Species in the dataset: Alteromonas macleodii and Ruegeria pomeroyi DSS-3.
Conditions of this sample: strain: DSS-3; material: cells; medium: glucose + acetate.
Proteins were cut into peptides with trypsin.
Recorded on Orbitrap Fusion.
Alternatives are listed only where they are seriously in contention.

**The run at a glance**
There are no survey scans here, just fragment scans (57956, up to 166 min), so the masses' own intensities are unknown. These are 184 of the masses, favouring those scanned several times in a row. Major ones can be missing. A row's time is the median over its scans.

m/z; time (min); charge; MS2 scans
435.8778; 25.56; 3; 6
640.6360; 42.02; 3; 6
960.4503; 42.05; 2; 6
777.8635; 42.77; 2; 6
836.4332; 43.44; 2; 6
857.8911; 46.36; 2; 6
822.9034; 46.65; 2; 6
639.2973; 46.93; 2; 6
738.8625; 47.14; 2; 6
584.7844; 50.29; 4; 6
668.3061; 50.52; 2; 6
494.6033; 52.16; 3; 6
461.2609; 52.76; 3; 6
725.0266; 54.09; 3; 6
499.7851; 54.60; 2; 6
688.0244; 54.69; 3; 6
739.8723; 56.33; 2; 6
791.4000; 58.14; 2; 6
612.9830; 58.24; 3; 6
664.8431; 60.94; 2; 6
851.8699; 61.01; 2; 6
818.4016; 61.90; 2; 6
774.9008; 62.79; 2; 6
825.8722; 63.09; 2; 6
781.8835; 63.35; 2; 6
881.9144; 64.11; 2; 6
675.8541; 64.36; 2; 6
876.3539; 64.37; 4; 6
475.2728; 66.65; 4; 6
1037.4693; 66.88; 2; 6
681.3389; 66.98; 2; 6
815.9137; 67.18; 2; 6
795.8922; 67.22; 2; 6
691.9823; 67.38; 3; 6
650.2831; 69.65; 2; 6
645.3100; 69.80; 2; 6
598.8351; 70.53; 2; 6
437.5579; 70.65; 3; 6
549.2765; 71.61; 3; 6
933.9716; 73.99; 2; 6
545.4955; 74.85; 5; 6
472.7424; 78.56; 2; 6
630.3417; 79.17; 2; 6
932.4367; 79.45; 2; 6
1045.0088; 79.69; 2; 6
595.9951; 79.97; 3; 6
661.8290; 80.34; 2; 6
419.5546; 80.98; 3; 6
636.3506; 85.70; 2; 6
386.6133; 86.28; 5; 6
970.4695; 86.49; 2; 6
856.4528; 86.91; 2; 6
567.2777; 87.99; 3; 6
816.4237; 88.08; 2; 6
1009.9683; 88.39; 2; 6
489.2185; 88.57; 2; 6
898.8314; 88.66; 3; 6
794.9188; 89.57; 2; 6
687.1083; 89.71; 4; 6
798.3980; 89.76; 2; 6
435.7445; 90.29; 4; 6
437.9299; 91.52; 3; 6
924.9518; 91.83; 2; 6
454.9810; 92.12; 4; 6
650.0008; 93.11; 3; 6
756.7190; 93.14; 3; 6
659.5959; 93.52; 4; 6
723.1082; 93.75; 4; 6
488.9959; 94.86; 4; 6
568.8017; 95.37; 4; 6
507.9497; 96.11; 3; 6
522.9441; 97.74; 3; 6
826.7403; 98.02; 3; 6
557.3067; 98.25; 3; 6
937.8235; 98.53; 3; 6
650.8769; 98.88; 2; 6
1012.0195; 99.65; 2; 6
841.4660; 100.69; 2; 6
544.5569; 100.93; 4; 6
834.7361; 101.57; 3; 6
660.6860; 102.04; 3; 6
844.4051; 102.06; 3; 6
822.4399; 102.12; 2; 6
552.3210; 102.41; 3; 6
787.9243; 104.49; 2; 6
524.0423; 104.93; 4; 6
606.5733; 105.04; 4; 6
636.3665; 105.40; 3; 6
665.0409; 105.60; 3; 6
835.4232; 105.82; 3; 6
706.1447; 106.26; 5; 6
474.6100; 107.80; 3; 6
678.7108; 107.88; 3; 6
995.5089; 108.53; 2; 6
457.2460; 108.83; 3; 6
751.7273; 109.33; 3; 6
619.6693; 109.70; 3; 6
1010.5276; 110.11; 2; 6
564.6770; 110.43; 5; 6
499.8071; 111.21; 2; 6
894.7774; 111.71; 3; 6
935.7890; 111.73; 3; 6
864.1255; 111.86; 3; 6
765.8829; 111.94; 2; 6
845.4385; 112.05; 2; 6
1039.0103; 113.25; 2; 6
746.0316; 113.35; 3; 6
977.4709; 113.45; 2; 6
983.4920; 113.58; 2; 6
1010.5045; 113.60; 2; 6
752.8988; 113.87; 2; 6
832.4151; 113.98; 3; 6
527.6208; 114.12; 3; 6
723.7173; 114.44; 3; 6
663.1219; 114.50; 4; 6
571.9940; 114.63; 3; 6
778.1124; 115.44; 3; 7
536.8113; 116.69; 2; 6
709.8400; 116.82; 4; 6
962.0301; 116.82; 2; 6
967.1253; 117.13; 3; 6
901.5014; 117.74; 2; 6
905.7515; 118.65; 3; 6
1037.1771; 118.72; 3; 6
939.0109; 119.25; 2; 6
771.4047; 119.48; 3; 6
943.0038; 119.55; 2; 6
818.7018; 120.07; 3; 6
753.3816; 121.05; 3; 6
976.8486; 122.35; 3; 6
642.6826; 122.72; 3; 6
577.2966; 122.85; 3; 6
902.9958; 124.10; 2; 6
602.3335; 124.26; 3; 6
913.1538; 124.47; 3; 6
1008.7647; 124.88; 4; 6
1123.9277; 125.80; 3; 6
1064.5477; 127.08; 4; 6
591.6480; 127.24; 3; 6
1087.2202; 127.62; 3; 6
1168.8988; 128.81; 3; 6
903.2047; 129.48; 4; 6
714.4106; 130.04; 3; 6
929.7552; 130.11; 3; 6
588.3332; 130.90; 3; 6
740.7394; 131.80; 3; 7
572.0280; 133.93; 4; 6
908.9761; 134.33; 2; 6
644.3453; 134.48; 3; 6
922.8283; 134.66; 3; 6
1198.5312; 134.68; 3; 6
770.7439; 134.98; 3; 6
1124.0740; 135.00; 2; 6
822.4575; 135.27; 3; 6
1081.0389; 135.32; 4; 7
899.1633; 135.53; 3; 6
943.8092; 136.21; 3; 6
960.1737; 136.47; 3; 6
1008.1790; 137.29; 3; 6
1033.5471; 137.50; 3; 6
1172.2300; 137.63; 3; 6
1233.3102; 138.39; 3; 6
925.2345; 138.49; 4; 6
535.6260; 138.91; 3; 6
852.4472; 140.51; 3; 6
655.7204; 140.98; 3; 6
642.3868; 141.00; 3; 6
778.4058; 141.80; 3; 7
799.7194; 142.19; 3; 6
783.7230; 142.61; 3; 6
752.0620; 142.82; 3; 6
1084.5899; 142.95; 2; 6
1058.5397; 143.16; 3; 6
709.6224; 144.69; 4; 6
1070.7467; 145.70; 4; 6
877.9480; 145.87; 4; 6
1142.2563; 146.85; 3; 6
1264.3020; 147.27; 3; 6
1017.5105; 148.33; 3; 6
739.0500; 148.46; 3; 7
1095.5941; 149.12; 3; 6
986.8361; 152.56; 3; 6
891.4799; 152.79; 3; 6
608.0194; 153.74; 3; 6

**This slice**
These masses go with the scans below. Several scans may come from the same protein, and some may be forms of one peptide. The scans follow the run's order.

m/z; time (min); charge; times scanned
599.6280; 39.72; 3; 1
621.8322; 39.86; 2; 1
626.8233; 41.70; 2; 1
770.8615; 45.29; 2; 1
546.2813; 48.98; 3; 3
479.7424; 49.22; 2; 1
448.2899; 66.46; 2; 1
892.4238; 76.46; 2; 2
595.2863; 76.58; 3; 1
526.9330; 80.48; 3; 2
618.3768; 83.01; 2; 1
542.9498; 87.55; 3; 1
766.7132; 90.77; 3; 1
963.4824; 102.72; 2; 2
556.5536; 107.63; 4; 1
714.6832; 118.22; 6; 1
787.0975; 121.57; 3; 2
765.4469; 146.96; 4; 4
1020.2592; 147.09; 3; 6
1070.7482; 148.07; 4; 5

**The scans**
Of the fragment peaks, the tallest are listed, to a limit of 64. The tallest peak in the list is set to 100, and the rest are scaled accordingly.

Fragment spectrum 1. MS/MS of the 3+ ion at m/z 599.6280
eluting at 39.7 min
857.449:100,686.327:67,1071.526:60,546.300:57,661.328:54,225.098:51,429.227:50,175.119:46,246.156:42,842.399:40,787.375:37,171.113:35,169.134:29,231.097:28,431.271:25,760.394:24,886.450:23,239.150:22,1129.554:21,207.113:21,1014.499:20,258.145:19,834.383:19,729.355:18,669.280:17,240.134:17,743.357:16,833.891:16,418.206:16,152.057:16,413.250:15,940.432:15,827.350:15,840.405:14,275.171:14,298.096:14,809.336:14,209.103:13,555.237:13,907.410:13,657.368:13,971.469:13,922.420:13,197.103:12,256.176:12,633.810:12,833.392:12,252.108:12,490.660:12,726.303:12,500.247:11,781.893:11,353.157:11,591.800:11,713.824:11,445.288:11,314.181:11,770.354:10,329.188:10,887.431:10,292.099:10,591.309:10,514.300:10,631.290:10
Peptide: IGSLC(cam)HNGTPVDDRQK (99%)
Marked peaks: 171.113 b2 | 240.134 b3-H2O | 258.145 b3 | 275.171 y2 | 429.227 y7++ | 431.271 y3 | 546.300 y4 | 633.810 y11++ | 661.328 y5 | 713.824 y12++ | 743.357 y6-NH3 | 760.394 y6 | 833.392 y15-H2O++ | 833.891 y15-NH3++ | 842.399 y15++ | 857.449 y7 | 922.420 b9-H2O | 940.432 b9 | 1129.554 y10

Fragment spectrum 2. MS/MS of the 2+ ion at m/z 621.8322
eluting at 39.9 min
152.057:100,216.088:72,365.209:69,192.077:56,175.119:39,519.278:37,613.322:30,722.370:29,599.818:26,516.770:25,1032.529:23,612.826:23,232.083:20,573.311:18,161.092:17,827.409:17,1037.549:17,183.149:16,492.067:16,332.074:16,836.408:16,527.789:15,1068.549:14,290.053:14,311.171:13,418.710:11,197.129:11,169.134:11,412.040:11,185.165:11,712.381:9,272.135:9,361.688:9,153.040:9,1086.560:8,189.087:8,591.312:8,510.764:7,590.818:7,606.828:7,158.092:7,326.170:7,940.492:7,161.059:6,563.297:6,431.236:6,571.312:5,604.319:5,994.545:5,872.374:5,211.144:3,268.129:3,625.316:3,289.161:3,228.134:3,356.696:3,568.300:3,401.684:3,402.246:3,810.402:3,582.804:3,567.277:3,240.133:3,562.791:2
Peptide: TSPIDRGNLNR (99%)
Marked peaks: 158.092 y1-NH3 | 161.092 a2 | 175.119 y1 | 189.087 b2 | 268.129 b3-H2O | 272.135 y2-NH3 | 289.161 y2 | 326.170 int(PID) | 356.696 y6-NH3++ | 365.209 y6++ | 402.246 y3 | 519.278 y9-NH3++ | 527.789 y9++ | 562.791 y10-NH3++ | 571.312 y10++ | 573.311 y5 | 612.826 precursor-H2O++ | 613.322 precursor-NH3++ | 712.381 y6-NH3 | 827.409 y7-NH3 | 940.492 y8-NH3 | 1037.549 y9-NH3 | 1068.549 b10

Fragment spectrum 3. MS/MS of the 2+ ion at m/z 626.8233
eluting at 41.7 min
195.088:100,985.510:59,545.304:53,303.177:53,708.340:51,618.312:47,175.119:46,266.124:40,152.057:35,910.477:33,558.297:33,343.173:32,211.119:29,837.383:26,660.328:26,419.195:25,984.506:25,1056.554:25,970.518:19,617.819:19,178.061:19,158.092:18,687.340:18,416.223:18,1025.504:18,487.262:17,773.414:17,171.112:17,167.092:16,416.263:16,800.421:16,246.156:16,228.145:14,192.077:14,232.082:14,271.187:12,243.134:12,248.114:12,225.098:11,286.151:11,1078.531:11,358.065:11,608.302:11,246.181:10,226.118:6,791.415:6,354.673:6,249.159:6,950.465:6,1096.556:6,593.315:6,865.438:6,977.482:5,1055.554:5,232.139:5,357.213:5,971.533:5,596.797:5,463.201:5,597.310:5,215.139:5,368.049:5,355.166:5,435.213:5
Peptide: ARDHLDELAGR (99%)
Marked peaks: 158.092 y1-NH3 | 175.119 y1 | 211.119 b2-NH3 | 215.139 int(EL-CO) | 228.145 b2 | 232.139 y2 | 243.134 int(EL) | 286.151 y3-NH3 | 303.177 y3 | 343.173 b3 | 354.673 b6++ | 416.263 y4 | 419.195 b7++ | 463.201 b4-NH3 | 545.304 y5 | 593.315 b5 | 617.819 precursor-H2O++ | 618.312 precursor-NH3++ | 660.328 y6 | 708.340 b6 | 773.414 y7 | 837.383 b7 | 910.477 y8 | 950.465 b8 | 1025.504 y9 | 1078.531 b10

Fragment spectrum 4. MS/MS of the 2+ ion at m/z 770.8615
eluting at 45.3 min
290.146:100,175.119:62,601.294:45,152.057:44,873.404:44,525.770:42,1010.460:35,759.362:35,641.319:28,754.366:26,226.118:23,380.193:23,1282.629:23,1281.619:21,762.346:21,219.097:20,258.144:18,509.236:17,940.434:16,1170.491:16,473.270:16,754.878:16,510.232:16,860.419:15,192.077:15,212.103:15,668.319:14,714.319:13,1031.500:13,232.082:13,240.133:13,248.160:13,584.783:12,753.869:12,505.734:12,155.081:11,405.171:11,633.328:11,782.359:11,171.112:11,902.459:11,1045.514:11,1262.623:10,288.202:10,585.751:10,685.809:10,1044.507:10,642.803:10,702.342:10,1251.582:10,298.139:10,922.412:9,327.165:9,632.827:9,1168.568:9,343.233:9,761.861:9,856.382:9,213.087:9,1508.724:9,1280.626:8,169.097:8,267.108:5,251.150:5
Compared with scan 1, the neutral mass is about 256.15 Da lighter. Recurring here: that scan's b2, b3 and b9. Shifted by that mass: scan 1's y3 to 175.119 (y1 here), y4 to 290.146 (y2 here), y5 to 405.171 (y3 here), y7 to 601.294 (y5 here), y10 to 873.404 (y8 here).
Peptide: IGSLC(cam)HNGTPVDDR (99%)
Marked peaks: 171.112 b2 | 175.119 y1 | 240.133 b3-H2O | 258.144 b3 | 290.146 y2 | 405.171 y3 | 505.734 y9++ | 585.751 y10++ | 601.294 y5 | 668.319 b6 | 685.809 y12++ | 702.342 y6 | 714.319 y13++ | 754.366 a7 | 759.362 y7 | 761.861 precursor-H2O++ | 762.346 precursor-NH3++ | 782.359 b7 | 856.382 y8-NH3 | 873.404 y8 | 922.412 b9-H2O | 940.434 b9 | 1010.460 y9 | 1170.491 y10 | 1251.582 b12

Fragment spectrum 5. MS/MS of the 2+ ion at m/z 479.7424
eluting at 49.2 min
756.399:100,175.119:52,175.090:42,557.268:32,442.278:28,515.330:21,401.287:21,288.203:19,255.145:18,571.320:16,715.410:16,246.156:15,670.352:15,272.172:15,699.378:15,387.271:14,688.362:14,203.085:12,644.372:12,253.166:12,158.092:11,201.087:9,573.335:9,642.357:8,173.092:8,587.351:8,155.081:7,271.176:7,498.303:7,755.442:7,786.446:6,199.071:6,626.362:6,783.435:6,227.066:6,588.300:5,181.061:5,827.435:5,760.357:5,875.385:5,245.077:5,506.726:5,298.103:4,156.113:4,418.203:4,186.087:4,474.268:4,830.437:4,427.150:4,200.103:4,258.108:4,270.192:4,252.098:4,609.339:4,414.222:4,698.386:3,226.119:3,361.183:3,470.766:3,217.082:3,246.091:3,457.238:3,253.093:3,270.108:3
Peptide: AMGGAEGLPR (98%)
Marked peaks: 158.092 y1-NH3 | 173.092 int(AE-CO) | 175.090 a2 | 175.119 y1 | 186.087 int(GGA) | 201.087 int(AE) | 203.085 b2 | 246.091 int(MGG) | 255.145 y2-NH3 | 258.108 int(GAE) | 272.172 y2 | 442.278 y4 | 571.320 y5 | 642.357 y6 | 699.378 y7 | 756.399 y8
Probably co-isolated: LRDGDLLR, 2+, precursor 479.28. Ions: 270.192 b2 | 288.203 y2 | 401.287 y3 | 557.268 b5 | 573.335 y5 | 670.352 b6 | 688.362 y6 | 783.435 b7

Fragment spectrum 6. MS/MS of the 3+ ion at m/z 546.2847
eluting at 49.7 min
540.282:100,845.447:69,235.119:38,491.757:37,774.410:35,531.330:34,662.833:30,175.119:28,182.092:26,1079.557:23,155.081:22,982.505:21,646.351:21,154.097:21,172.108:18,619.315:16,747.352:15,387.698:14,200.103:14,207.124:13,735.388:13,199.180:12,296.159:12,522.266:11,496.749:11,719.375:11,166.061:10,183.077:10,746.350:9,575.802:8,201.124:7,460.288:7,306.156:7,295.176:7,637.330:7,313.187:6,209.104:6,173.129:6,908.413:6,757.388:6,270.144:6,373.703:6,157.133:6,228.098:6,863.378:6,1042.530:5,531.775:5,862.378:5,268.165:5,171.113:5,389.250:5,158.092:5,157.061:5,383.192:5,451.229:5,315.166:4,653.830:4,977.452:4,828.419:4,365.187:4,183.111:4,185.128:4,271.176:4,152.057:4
Peptide: QALSSAPHAQDAATLR (99%)
Marked peaks: 157.133 int(AL-CO) | 158.092 y1-NH3 | 172.108 a2 | 173.129 int(LS-CO) | 175.119 y1 | 182.092 b2-H2O | 183.077 b2-NH3 | 183.111 int(LS-H2O) | 185.128 int(AL) | 200.103 b2 | 201.124 int(LS) | 207.124 int(PH-CO) | 209.104 int(HA) | 235.119 int(PH) | 271.176 y2-NH3 | 295.176 b3-H2O | 296.159 b3-NH3 | 306.156 int(APH) | 313.187 b3 | 315.166 y6-NH3++ | 383.192 b4-NH3 | 387.698 b8-H2O++ | 389.250 y3 | 460.288 y4 | 491.757 y9++ | 531.330 y5 | 531.775 y10-NH3++ | 540.282 y10++ | 575.802 y11++ | 619.315 y12++ | 637.330 b7-H2O | 646.351 y6 | 653.830 y13-H2O++ | 662.833 y13++ | 719.375 y14++ | 757.388 y7-NH3 | 774.410 y7 | 828.419 y8-NH3 | 845.447 y8 | 982.505 y9 | 1079.557 y10

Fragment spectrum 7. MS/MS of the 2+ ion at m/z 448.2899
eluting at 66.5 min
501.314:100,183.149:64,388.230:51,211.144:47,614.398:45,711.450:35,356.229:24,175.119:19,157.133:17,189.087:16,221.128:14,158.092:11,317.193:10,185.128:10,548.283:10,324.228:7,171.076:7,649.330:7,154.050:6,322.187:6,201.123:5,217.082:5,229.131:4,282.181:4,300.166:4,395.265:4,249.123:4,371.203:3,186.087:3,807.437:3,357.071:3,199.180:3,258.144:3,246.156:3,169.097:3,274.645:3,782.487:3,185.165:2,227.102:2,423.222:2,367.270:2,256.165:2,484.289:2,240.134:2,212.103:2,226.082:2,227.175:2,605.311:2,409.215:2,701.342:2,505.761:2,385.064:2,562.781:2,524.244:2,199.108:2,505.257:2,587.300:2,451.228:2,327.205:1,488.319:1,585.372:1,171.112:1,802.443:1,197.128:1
Peptide: LAPLIAAAR (99%)
Marked peaks: 157.133 a2 | 158.092 y1-NH3 | 169.097 int(AP) | 175.119 y1 | 183.149 int(PL-CO) | 185.128 b2 | 199.180 int(LI-CO) | 211.144 int(PL) | 227.175 int(LI) | 229.131 y2-NH3 | 246.156 y2 | 256.165 int(IAA) | 282.181 b3 | 300.166 y3-NH3 | 317.193 y3 | 324.228 int(PLI) | 327.205 int(IAAA) | 356.229 y7++ | 367.270 a4 | 371.203 y4-NH3 | 388.230 y4 | 395.265 b4 | 484.289 y5-NH3 | 501.314 y5 | 614.398 y6 | 711.450 y7 | 782.487 y8

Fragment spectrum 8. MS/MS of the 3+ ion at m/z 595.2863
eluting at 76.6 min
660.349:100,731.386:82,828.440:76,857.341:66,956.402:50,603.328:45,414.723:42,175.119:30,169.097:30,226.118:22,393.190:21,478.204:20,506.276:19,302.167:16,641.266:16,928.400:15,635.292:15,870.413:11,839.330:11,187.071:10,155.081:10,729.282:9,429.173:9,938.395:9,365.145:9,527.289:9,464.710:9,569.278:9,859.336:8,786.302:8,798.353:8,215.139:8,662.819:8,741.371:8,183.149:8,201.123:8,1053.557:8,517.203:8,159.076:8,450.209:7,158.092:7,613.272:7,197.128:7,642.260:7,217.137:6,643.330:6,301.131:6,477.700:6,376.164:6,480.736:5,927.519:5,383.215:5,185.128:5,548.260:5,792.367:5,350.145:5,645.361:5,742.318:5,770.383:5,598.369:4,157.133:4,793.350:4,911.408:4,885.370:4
Peptide: AGPDHYTDVPAGPLSMR (99%)
Marked peaks: 155.081 int(GP) | 158.092 y1-NH3 | 169.097 int(PA) | 175.119 y1 | 197.128 int(VP) | 201.123 int(LS) | 226.118 b3 | 301.131 int(HY) | 302.167 y5++ | 350.145 int(PDH) | 376.164 y3-NH3 | 393.190 y3 | 414.723 y8++ | 429.173 b8++ | 450.209 a5 | 478.204 b5 | 506.276 y4 | 517.203 int(DHYT) | 603.328 y5 | 613.272 a6 | 641.266 b6 | 660.349 y6 | 729.282 int(PDHYTD) | 731.386 y7 | 742.318 b7 | 828.440 y8 | 839.330 b8-H2O | 857.341 b8 | 938.395 b9-H2O | 956.402 b9

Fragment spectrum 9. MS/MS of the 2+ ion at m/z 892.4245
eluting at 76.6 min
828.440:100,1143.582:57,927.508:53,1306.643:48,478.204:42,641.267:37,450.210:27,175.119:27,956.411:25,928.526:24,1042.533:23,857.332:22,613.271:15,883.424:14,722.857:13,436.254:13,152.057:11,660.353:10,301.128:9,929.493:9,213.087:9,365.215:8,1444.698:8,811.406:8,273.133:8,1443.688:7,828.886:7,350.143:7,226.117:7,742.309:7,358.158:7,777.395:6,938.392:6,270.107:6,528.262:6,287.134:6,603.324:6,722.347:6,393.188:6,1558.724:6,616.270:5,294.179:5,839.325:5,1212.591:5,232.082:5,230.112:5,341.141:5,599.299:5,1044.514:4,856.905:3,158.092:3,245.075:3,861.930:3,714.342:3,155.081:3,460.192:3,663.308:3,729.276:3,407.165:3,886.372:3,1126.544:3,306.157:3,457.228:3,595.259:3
The same neutral mass as scan 8, at another charge and at about the same time. Shared peaks include that scan's b7, b8, b9, y1, y3, y5, y6 and y8.
Peptide: AGPDHYTDVPAGPLSMR (99%)
Marked peaks: 155.081 int(GP) | 158.092 y1-NH3 | 175.119 y1 | 213.087 int(PD) | 226.117 b3 | 270.107 int(GPD) | 273.133 int(HY-CO) | 301.128 int(HY) | 306.157 y2 | 341.141 b4 | 350.143 int(PDH) | 393.188 y3 | 407.165 int(GPDH) | 436.254 int(PAGPL) | 450.210 a5 | 460.192 b5-H2O | 478.204 b5 | 603.324 y5 | 613.271 a6 | 641.267 b6 | 660.353 y6 | 722.347 y13++ | 742.309 b7 | 811.406 y8-NH3 | 828.440 y8 | 839.325 b8-H2O | 856.905 y16++ | 857.332 b8 | 883.424 precursor-H2O++ | 927.508 y9 | 938.392 b9-H2O | 956.411 b9 | 1042.533 y10 | 1126.544 y11-NH3 | 1143.582 y11 | 1306.643 y12 | 1443.688 y13 | 1444.698 y13 isotope | 1558.724 y14

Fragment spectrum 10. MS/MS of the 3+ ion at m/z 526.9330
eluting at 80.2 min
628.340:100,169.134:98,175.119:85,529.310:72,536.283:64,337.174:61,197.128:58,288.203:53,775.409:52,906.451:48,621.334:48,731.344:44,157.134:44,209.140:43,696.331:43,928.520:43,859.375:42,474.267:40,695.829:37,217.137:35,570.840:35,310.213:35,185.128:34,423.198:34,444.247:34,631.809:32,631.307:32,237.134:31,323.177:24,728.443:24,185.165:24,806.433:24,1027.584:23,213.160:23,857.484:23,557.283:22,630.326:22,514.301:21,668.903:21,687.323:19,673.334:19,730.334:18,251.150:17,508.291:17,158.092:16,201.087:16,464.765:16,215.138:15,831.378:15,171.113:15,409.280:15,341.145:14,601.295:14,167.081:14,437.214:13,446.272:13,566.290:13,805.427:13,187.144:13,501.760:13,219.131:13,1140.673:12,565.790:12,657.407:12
Peptide: HVADLHMFPNELR (99%)
Marked peaks: 158.092 y1-NH3 | 175.119 y1 | 209.140 a2 | 237.134 b2 | 288.203 y2 | 337.174 b6++ | 341.145 int(PNE) | 423.198 b4 | 437.214 int(ADLH) | 508.291 a5 | 536.283 b5 | 628.340 y5 | 775.409 y6 | 906.451 y7
Probably co-isolated: AGLPVLVAEAKPSVAR, 3+, precursor 526.65. Ions: 529.310 y5 | 657.407 y6 | 728.443 y7 | 857.484 y8 | 928.520 y9 | 1027.584 y10 | 1140.673 y11

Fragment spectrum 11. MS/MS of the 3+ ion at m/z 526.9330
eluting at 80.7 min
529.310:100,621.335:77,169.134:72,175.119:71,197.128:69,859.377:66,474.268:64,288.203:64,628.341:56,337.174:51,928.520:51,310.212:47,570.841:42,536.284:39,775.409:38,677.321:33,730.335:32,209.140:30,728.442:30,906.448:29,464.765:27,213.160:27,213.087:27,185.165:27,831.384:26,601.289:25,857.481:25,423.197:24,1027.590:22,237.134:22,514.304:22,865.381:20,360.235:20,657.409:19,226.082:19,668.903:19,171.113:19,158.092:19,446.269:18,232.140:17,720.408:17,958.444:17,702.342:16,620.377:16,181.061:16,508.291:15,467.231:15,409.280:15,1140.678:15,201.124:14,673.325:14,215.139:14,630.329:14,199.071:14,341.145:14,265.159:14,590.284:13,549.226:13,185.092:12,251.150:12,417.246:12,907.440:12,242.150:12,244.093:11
Same precursor as scan 10 and at about the same time. The peaks in common include that scan's b4, b5, b6++, y1, y2, y5, y6 and y7.
Peptide: HVADLHMFPNELR (99%)
Marked peaks: 158.092 y1-NH3 | 175.119 y1 | 209.140 a2 | 237.134 b2 | 288.203 y2 | 337.174 b6++ | 417.246 y3 | 423.197 b4 | 508.291 a5 | 536.284 b5 | 628.341 y5 | 775.409 y6 | 906.448 y7
Probably co-isolated: ENPDVKEFYLGMSDDGRK, 4+, precursor 525.75. Ions: 244.093 b2 | 341.145 b3 | 360.235 y3 | 590.284 y5 | 677.321 y6 | 865.381 y8

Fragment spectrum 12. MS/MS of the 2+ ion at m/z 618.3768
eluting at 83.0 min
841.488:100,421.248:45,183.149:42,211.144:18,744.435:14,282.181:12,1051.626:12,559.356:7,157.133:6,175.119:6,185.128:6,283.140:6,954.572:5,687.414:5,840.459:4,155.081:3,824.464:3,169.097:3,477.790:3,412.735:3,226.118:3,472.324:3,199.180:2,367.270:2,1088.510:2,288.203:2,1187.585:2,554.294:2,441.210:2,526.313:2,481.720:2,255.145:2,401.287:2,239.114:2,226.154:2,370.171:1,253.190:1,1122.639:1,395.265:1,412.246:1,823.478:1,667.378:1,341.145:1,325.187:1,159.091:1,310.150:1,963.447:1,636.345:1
Peptide: LAPLPGQSAILR (99%)
Marked peaks: 155.081 int(PG) | 157.133 a2 | 169.097 int(AP) | 175.119 y1 | 183.149 int(PL-CO) | 185.128 b2 | 211.144 int(PL) | 282.181 b3 | 283.140 int(PGQ) | 288.203 y2 | 367.270 a4 | 370.171 int(PGQS) | 395.265 b4 | 401.287 y3 | 412.246 y8-H2O++ | 412.735 y8-NH3++ | 421.248 y8++ | 441.210 int(PGQSA) | 472.324 y4 | 477.790 y9++ | 526.313 y10++ | 554.294 int(PGQSAI) | 559.356 y5 | 687.414 y6 | 744.435 y7 | 823.478 y8-H2O | 824.464 y8-NH3 | 841.488 y8 | 954.572 y9 | 1051.626 y10

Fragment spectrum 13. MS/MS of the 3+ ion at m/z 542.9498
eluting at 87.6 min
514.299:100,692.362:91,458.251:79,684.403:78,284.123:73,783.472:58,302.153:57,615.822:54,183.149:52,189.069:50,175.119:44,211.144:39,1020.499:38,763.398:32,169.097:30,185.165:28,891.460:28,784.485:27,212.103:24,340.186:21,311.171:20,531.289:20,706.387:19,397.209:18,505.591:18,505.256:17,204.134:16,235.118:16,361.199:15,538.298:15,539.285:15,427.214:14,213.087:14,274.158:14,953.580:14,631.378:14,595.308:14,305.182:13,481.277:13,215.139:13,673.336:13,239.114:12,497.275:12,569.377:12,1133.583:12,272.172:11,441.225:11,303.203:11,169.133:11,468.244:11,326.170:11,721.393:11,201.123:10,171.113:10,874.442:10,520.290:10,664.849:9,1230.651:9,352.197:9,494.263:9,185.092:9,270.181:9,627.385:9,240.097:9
Peptide: LPADPLEQAPHPWR (99%)
Marked peaks: 175.119 y1 | 183.149 a2 | 211.144 b2 | 284.123 int(PAD) | 326.170 int(DPL) | 340.186 int(PLE) | 361.199 y2 | 397.209 b4 | 441.225 y3-NH3 | 458.251 y3 | 468.244 int(PLEQ) | 494.263 b5 | 505.256 y13+++ | 505.591 y13+++ isotope | 539.285 int(PLEQA) | 595.308 y4 | 615.822 y10++ | 673.336 y11++ | 692.362 y5 | 763.398 y6 | 891.460 y7 | 1020.499 y8 | 1133.583 y9
Probably co-isolated: MGIVGLPNVGK, 2+, precursor 542.81. Ions: 189.069 b2 | 204.134 y2 | 302.153 b3 | 303.203 y3 | 514.299 y5 | 627.385 y6 | 684.403 y7 | 783.472 y8 | 953.580 y10

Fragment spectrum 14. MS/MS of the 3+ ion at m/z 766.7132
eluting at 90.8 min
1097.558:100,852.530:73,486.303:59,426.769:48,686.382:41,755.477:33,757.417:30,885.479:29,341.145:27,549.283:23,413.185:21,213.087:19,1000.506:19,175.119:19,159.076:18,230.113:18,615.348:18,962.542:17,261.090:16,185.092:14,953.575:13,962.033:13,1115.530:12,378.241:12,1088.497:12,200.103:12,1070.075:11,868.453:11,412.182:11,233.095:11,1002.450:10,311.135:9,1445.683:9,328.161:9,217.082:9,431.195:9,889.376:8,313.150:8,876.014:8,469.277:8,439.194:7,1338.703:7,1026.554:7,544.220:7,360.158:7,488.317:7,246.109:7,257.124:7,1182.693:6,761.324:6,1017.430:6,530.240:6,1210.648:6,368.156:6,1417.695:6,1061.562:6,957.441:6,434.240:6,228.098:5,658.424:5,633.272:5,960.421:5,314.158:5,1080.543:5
Peptide: EMVAMAQQAGALPDQAAEPLTR (99%)
Marked peaks: 175.119 y1 | 185.092 int(PD-CO) | 200.103 int(AQ) | 213.087 int(PD) | 233.095 a2 | 257.124 int(QQ) | 261.090 b2 | 328.161 int(AQQ) | 341.145 int(PDQ) | 360.158 b3 | 412.182 int(PDQA) | 413.185 b4-H2O | 431.195 b4 | 434.240 y8-H2O++ | 469.277 y4-NH3 | 486.303 y4 | 544.220 b5-H2O | 549.283 y10++ | 615.348 y5 | 633.272 b6 | 686.382 y6 | 757.417 y7 | 761.324 b7 | 868.453 y8-NH3 | 885.479 y8 | 960.421 b9 | 1000.506 y9 | 1080.543 y10-NH3 | 1088.497 b11 | 1097.558 y10 | 1210.648 y11 | 1338.703 y13
Probably co-isolated: SASEGDADRLITQTPPAVLVTR, 3+, precursor 766.40. Ions: 159.076 b2 | 246.109 b3 | 488.317 y4 | 658.424 y6 | 755.477 y7 | 852.530 y8 | 953.575 y9 | 1002.450 b10 | 1115.530 b11 | 1445.683 b14

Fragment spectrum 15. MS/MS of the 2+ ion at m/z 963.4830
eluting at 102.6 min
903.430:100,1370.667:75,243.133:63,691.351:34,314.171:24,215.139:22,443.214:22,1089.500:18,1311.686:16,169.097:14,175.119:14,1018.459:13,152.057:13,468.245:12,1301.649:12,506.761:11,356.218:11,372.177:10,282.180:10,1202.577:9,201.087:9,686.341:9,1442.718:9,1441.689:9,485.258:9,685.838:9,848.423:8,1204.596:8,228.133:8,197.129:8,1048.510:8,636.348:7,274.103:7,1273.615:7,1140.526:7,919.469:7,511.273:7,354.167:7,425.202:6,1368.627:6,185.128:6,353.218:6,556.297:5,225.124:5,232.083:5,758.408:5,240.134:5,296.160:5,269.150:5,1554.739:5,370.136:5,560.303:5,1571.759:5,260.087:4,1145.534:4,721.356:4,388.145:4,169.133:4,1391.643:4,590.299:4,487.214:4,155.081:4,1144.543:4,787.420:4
Peptide: IEIEAPALADPDTGTAWR (99%)
Marked peaks: 169.097 int(AP) | 175.119 y1 | 185.128 int(AL) | 201.087 int(EA) | 215.139 a2 | 225.124 b2-H2O | 240.134 int(APA) | 243.133 b2 | 274.103 int(DTG) | 282.180 int(PAL) | 296.160 int(IEA-H2O) | 314.171 int(IEA) | 353.218 int(APAL) | 354.167 int(EIE-H2O) | 356.218 b3 | 372.177 int(EIE) | 443.214 int(EIEA) | 468.245 int(PALAD) | 485.258 b4 | 556.297 b5 | 590.299 y5 | 685.838 y13++ | 686.341 y13++ isotope | 691.351 y6 | 721.356 y14++ | 903.430 y8 | 1018.459 y9 | 1089.500 y10 | 1202.577 y11 | 1273.615 y12 | 1370.667 y13

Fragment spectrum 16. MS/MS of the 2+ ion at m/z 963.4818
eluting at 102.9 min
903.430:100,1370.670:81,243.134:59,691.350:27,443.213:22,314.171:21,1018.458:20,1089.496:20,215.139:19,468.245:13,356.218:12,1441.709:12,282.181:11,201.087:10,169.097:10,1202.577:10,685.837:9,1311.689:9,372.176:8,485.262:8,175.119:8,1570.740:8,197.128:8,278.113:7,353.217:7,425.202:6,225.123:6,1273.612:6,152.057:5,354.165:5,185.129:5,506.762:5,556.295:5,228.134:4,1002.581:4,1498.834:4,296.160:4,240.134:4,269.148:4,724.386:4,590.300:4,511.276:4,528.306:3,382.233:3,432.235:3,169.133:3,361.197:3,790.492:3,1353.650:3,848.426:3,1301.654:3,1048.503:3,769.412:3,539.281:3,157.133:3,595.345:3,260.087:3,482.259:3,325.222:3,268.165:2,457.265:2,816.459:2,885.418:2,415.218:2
The same precursor as scan 15 and at about the same time. The peaks in common include scan 15's y6, y8, y9, y10, y11, y12, y13 and y13++.
Peptide: IEIEAPALADPDTGTAWR (99%)
Marked peaks: 157.133 int(AL-CO) | 169.097 int(AP) | 175.119 y1 | 185.129 int(AL) | 201.087 int(EA) | 215.139 a2 | 225.123 b2-H2O | 240.134 int(APA) | 243.134 b2 | 282.181 int(PAL) | 296.160 int(IEA-H2O) | 314.171 int(IEA) | 353.217 int(APAL) | 354.165 int(EIE-H2O) | 356.218 b3 | 361.197 y2 | 372.176 int(EIE) | 432.235 y3 | 443.213 int(EIEA) | 457.265 a4 | 468.245 int(PALAD) | 485.262 b4 | 556.295 b5 | 590.300 y5 | 685.837 y13++ | 691.350 y6 | 724.386 b7 | 885.418 y8-H2O | 903.430 y8 | 1018.458 y9 | 1089.496 y10 | 1202.577 y11 | 1273.612 y12 | 1353.650 y13-NH3 | 1370.670 y13 | 1441.709 y14 | 1570.740 y15

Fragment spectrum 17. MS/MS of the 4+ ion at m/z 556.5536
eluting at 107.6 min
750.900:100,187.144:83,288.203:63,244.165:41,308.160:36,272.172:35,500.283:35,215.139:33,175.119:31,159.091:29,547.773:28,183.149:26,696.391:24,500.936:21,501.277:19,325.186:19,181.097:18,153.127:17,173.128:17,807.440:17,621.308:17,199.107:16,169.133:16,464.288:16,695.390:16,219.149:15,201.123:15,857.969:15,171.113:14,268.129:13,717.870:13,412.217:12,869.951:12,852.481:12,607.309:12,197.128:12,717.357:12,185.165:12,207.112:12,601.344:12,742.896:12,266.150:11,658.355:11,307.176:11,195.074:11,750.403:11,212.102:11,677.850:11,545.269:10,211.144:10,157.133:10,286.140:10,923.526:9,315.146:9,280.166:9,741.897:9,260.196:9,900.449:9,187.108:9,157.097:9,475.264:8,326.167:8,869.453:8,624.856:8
Peptide: NPISPTIPLDRDGVFHGFLK (90%)
Marked peaks: 195.074 b2-NH3 | 212.102 b2 | 260.196 y2 | 268.129 int(SPT-H2O) | 286.140 int(SPT) | 307.176 b3-H2O | 308.160 b3-NH3 | 325.186 b3 | 412.217 b4 | 464.288 y4 | 500.936 y13+++ | 601.344 y5 | 741.897 y13-H2O++ | 750.900 y13++ | 807.440 y14++ | 857.969 y15++ | 900.449 b17-NH3++

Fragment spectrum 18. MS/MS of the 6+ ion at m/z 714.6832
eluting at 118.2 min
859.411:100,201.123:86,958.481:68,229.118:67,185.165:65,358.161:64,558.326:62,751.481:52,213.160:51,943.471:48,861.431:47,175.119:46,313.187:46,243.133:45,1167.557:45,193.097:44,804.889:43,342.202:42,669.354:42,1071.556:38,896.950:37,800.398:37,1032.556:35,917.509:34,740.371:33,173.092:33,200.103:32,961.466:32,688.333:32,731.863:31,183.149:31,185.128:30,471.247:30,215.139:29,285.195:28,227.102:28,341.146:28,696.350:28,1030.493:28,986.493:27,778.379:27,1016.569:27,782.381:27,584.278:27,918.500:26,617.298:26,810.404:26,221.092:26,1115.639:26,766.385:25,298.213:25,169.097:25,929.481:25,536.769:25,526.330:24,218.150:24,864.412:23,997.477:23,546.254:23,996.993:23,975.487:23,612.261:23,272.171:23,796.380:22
Peptide: no reliable match
Seems to contain ions of: VLEIAPDQAEALEQLAHLNDAAENQR, 4+, precursor 715.36. Ions: 175.119 y1 | 213.160 b2 | 342.202 b3 | 617.298 y5 | 688.333 y6 | 1030.493 y9 | 1167.557 y10

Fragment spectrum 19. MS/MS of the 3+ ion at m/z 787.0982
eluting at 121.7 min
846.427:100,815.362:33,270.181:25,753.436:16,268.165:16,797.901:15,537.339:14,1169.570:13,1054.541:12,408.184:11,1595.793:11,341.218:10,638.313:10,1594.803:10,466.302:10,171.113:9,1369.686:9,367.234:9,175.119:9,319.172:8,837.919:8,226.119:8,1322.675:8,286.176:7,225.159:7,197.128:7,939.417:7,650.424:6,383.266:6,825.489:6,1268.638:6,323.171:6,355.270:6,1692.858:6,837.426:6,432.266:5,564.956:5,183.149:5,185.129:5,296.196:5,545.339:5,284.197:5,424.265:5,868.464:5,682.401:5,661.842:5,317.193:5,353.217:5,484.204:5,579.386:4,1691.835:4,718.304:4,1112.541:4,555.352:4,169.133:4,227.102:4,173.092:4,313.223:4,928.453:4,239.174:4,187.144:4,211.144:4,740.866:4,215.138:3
Peptide: IGVLATLPPQTVDWDAHLLSGR (99%)
Marked peaks: 171.113 b2 | 173.092 int(AT) | 175.119 y1 | 183.149 int(LP-CO) | 185.129 int(LA) | 187.144 int(TL-CO) | 197.128 int(TL-H2O) | 211.144 int(LP) | 215.138 int(TL) | 226.119 int(PQ) | 268.165 int(LAT-H2O) | 270.181 b3 | 284.197 int(VLA) | 286.176 int(LAT) | 319.172 y3 | 323.171 int(PPQ) | 341.218 int(GVLA) | 355.270 a4 | 383.266 b4 | 537.339 b6-H2O | 545.339 y5 | 555.352 b6 | 638.313 int(PPQTVD) | 650.424 b7-H2O | 682.401 y6 | 740.866 y13-NH3++ | 753.436 y7 | 797.901 y14++ | 837.426 y15-H2O++ | 837.919 y15-NH3++ | 846.427 y15++ | 868.464 y8 | 1054.541 y9 | 1169.570 y10 | 1268.638 y11 | 1369.686 y12 | 1594.803 y14 | 1595.793 y14 isotope | 1691.835 y15

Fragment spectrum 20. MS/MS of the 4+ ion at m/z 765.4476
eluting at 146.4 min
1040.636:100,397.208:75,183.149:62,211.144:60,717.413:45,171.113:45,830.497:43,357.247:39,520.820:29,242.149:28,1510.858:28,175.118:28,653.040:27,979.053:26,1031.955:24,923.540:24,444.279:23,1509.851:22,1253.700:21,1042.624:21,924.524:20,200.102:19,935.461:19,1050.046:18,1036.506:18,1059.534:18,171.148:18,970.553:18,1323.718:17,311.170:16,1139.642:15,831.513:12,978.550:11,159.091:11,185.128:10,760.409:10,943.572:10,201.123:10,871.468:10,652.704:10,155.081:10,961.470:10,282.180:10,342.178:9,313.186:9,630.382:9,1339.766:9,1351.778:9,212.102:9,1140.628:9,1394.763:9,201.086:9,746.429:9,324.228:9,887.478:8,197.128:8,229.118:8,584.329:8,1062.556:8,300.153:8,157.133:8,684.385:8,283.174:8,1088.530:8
Peptide: VAAAQAAALRPFLAGTPLADLPLLSSVSPLK (99%)
Marked peaks: 171.113 b2 | 242.149 b3 | 282.180 int(PLA) | 300.153 int(LAD) | 313.186 b4 | 324.228 int(LPL) | 342.178 int(AAAQ) | 357.247 y3 | 397.208 int(PLAD) | 444.279 y4 | 520.820 y10++ | 584.329 b12++ | 630.382 y6 | 717.413 y7 | 746.429 b16-H2O++ | 830.497 y8 | 923.540 b10 | 943.572 y9 | 1040.636 y10 | 1339.766 y13 | 1351.778 b14 | 1509.851 b16 | 1510.858 b16 isotope

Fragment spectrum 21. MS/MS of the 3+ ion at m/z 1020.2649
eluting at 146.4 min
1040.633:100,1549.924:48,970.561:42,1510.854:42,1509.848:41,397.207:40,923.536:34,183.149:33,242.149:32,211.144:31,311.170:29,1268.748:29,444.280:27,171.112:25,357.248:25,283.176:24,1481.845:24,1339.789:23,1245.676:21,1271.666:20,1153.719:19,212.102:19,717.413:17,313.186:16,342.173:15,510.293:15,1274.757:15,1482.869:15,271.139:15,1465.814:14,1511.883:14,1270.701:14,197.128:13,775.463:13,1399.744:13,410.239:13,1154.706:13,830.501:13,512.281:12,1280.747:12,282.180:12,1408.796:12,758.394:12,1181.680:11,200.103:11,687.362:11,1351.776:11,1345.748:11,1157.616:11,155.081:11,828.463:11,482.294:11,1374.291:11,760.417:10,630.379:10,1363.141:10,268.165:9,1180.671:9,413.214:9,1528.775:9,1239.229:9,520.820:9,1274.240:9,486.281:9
Same neutral mass as scan 20, in a different charge state and at about the same time. Shared peaks include scan 20's y3, y4, y6, y7, y8, y10, y10++ and y13.
Peptide: VAAAQAAALRPFLAGTPLADLPLLSSVSPLK (99%)
Marked peaks: 171.112 b2 | 183.149 int(PL-CO) | 200.103 int(AQ) | 211.144 int(PL) | 242.149 b3 | 271.139 int(AAQ) | 282.180 int(PLA) | 313.186 b4 | 342.173 int(AAAQ) | 357.248 y3 | 397.207 int(PLAD) | 444.280 y4 | 510.293 int(PLADL) | 512.281 b6 | 520.820 y10++ | 630.379 y6 | 717.413 y7 | 775.463 y15++ | 830.501 y8 | 923.536 b10 | 1040.633 y10 | 1153.719 y11 | 1268.748 y12 | 1274.240 y25++ | 1280.747 b13 | 1339.789 y13 | 1351.776 b14 | 1408.796 b15 | 1481.845 a16 | 1509.848 b16 | 1510.854 b16 isotope | 1549.924 y15

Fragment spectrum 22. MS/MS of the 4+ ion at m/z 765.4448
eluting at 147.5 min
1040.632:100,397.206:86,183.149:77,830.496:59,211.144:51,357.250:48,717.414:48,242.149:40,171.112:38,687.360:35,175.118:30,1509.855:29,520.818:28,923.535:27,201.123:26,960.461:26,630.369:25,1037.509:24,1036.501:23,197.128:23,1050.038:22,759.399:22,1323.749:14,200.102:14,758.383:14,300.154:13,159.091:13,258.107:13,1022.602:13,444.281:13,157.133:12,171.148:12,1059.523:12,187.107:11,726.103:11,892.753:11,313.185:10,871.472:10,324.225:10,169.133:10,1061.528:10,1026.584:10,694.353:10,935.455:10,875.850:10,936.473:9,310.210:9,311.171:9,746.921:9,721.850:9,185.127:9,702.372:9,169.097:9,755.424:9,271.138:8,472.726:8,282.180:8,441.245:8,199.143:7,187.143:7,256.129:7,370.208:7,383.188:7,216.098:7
The same precursor as scan 20. The peaks in common include scan 20's b10, b16, y3, y4, y7, y8, y10 and y10++.
Peptide: VAAAQAAALRPFLAGTPLADLPLLSSVSPLK (90%)
Marked peaks: 171.112 b2 | 242.149 b3 | 256.129 int(GTP) | 271.138 int(AAQ) | 282.180 int(PLA) | 300.154 int(LAD) | 313.185 b4 | 324.225 int(LPL) | 357.250 y3 | 397.206 int(PLAD) | 441.245 b5 | 444.281 y4 | 520.818 y10++ | 717.414 y7 | 746.921 b16-NH3++ | 755.424 b16++ | 830.496 y8 | 923.535 b10 | 1040.632 y10 | 1509.855 b16

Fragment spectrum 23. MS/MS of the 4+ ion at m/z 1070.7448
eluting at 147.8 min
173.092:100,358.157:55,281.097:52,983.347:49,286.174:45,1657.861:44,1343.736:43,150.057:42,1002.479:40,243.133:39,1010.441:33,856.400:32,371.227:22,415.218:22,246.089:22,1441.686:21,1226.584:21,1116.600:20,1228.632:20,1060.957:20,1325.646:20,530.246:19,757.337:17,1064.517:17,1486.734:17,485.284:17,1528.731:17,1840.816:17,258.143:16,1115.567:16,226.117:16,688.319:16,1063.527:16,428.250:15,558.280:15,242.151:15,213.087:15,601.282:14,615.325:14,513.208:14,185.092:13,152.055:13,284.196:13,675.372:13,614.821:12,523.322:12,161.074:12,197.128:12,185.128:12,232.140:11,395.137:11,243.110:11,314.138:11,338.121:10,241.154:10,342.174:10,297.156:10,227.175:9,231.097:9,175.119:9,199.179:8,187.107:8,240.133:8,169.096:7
Peptide: no peptide assigned

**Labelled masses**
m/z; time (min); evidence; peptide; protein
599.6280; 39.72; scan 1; IGSLC(cam)HNGTPVDDRQK; 2`,3`-cyclic-nucleotide 2`-phosphodiesterase, putative (Q5LMM1)
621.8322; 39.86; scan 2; TSPIDRGNLNR; doeB
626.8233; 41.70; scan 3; ARDHLDELAGR; 2`,3`-cyclic-nucleotide 2`-phosphodiesterase, putative (Q5LMM1)
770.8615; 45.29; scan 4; IGSLC(cam)HNGTPVDDR; 2`,3`-cyclic-nucleotide 2`-phosphodiesterase, putative (Q5LMM1)
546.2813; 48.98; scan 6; QALSSAPHAQDAATLR; 2`,3`-cyclic-nucleotide 2`-phosphodiesterase, putative (Q5LMM1)
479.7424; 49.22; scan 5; AMGGAEGLPR; DUF2125 domain-containing protein (Q5LNM9)
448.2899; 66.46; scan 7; LAPLIAAAR; 2`,3`-cyclic-nucleotide 2`-phosphodiesterase, putative (Q5LMM1)
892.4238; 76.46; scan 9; AGPDHYTDVPAGPLSMR; 2`,3`-cyclic-nucleotide 2`-phosphodiesterase, putative (Q5LMM1)
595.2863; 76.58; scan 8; AGPDHYTDVPAGPLSMR; 2`,3`-cyclic-nucleotide 2`-phosphodiesterase, putative (Q5LMM1)
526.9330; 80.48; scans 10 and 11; HVADLHMFPNELR; 2`,3`-cyclic-nucleotide 2`-phosphodiesterase, putative (Q5LMM1)
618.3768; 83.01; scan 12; LAPLPGQSAILR; 2`,3`-cyclic-nucleotide 2`-phosphodiesterase, putative (Q5LMM1)
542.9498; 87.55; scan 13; LPADPLEQAPHPWR; 2`,3`-cyclic-nucleotide 2`-phosphodiesterase, putative (Q5LMM1)
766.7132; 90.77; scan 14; EMVAMAQQAGALPDQAAEPLTR; DUF2125 domain-containing protein (Q5LNM9)
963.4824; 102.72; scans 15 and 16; IEIEAPALADPDTGTAWR; DUF2125 domain-containing protein (Q5LNM9)
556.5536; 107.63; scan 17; NPISPTIPLDRDGVFHGFLK; doeB
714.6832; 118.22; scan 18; not assigned; -
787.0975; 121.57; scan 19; IGVLATLPPQTVDWDAHLLSGR; 2`,3`-cyclic-nucleotide 2`-phosphodiesterase, putative (Q5LMM1)
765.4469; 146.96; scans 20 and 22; VAAAQAAALRPFLAGTPLADLPLLSSVSPLK; 2`,3`-cyclic-nucleotide 2`-phosphodiesterase, putative (Q5LMM1)
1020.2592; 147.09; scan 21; VAAAQAAALRPFLAGTPLADLPLLSSVSPLK; 2`,3`-cyclic-nucleotide 2`-phosphodiesterase, putative (Q5LMM1)
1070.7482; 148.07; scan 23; not assigned; -

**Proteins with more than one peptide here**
- Scans 1, 3, 4, 6, 7, 8, 9, 10, 11, 12, 13, 19, 20, 21 and 22: 11 peptides of 2`,3`-cyclic-nucleotide 2`-phosphodiesterase, putative (SPO3542, Q5LMM1). These scans cover residues 6-21, 53-61, 169-190, 367-397, 402-431, 505-520, 564-589 and 594-604 of its 623 residues.
- Scans 2 and 17: 2 peptides of N-acetyl-L-2,4-diaminobutyric acid deacetylase (doeB, Q5LUB5). These scans cover residues 4-23 and 101-111 of its 330 residues.
- Scans 5, 14, 15 and 16: 3 peptides of DUF2125 domain-containing protein (SPO3174, Q5LNM9). These scans cover residues 78-95, 206-215 and 288-309 of its 351 residues.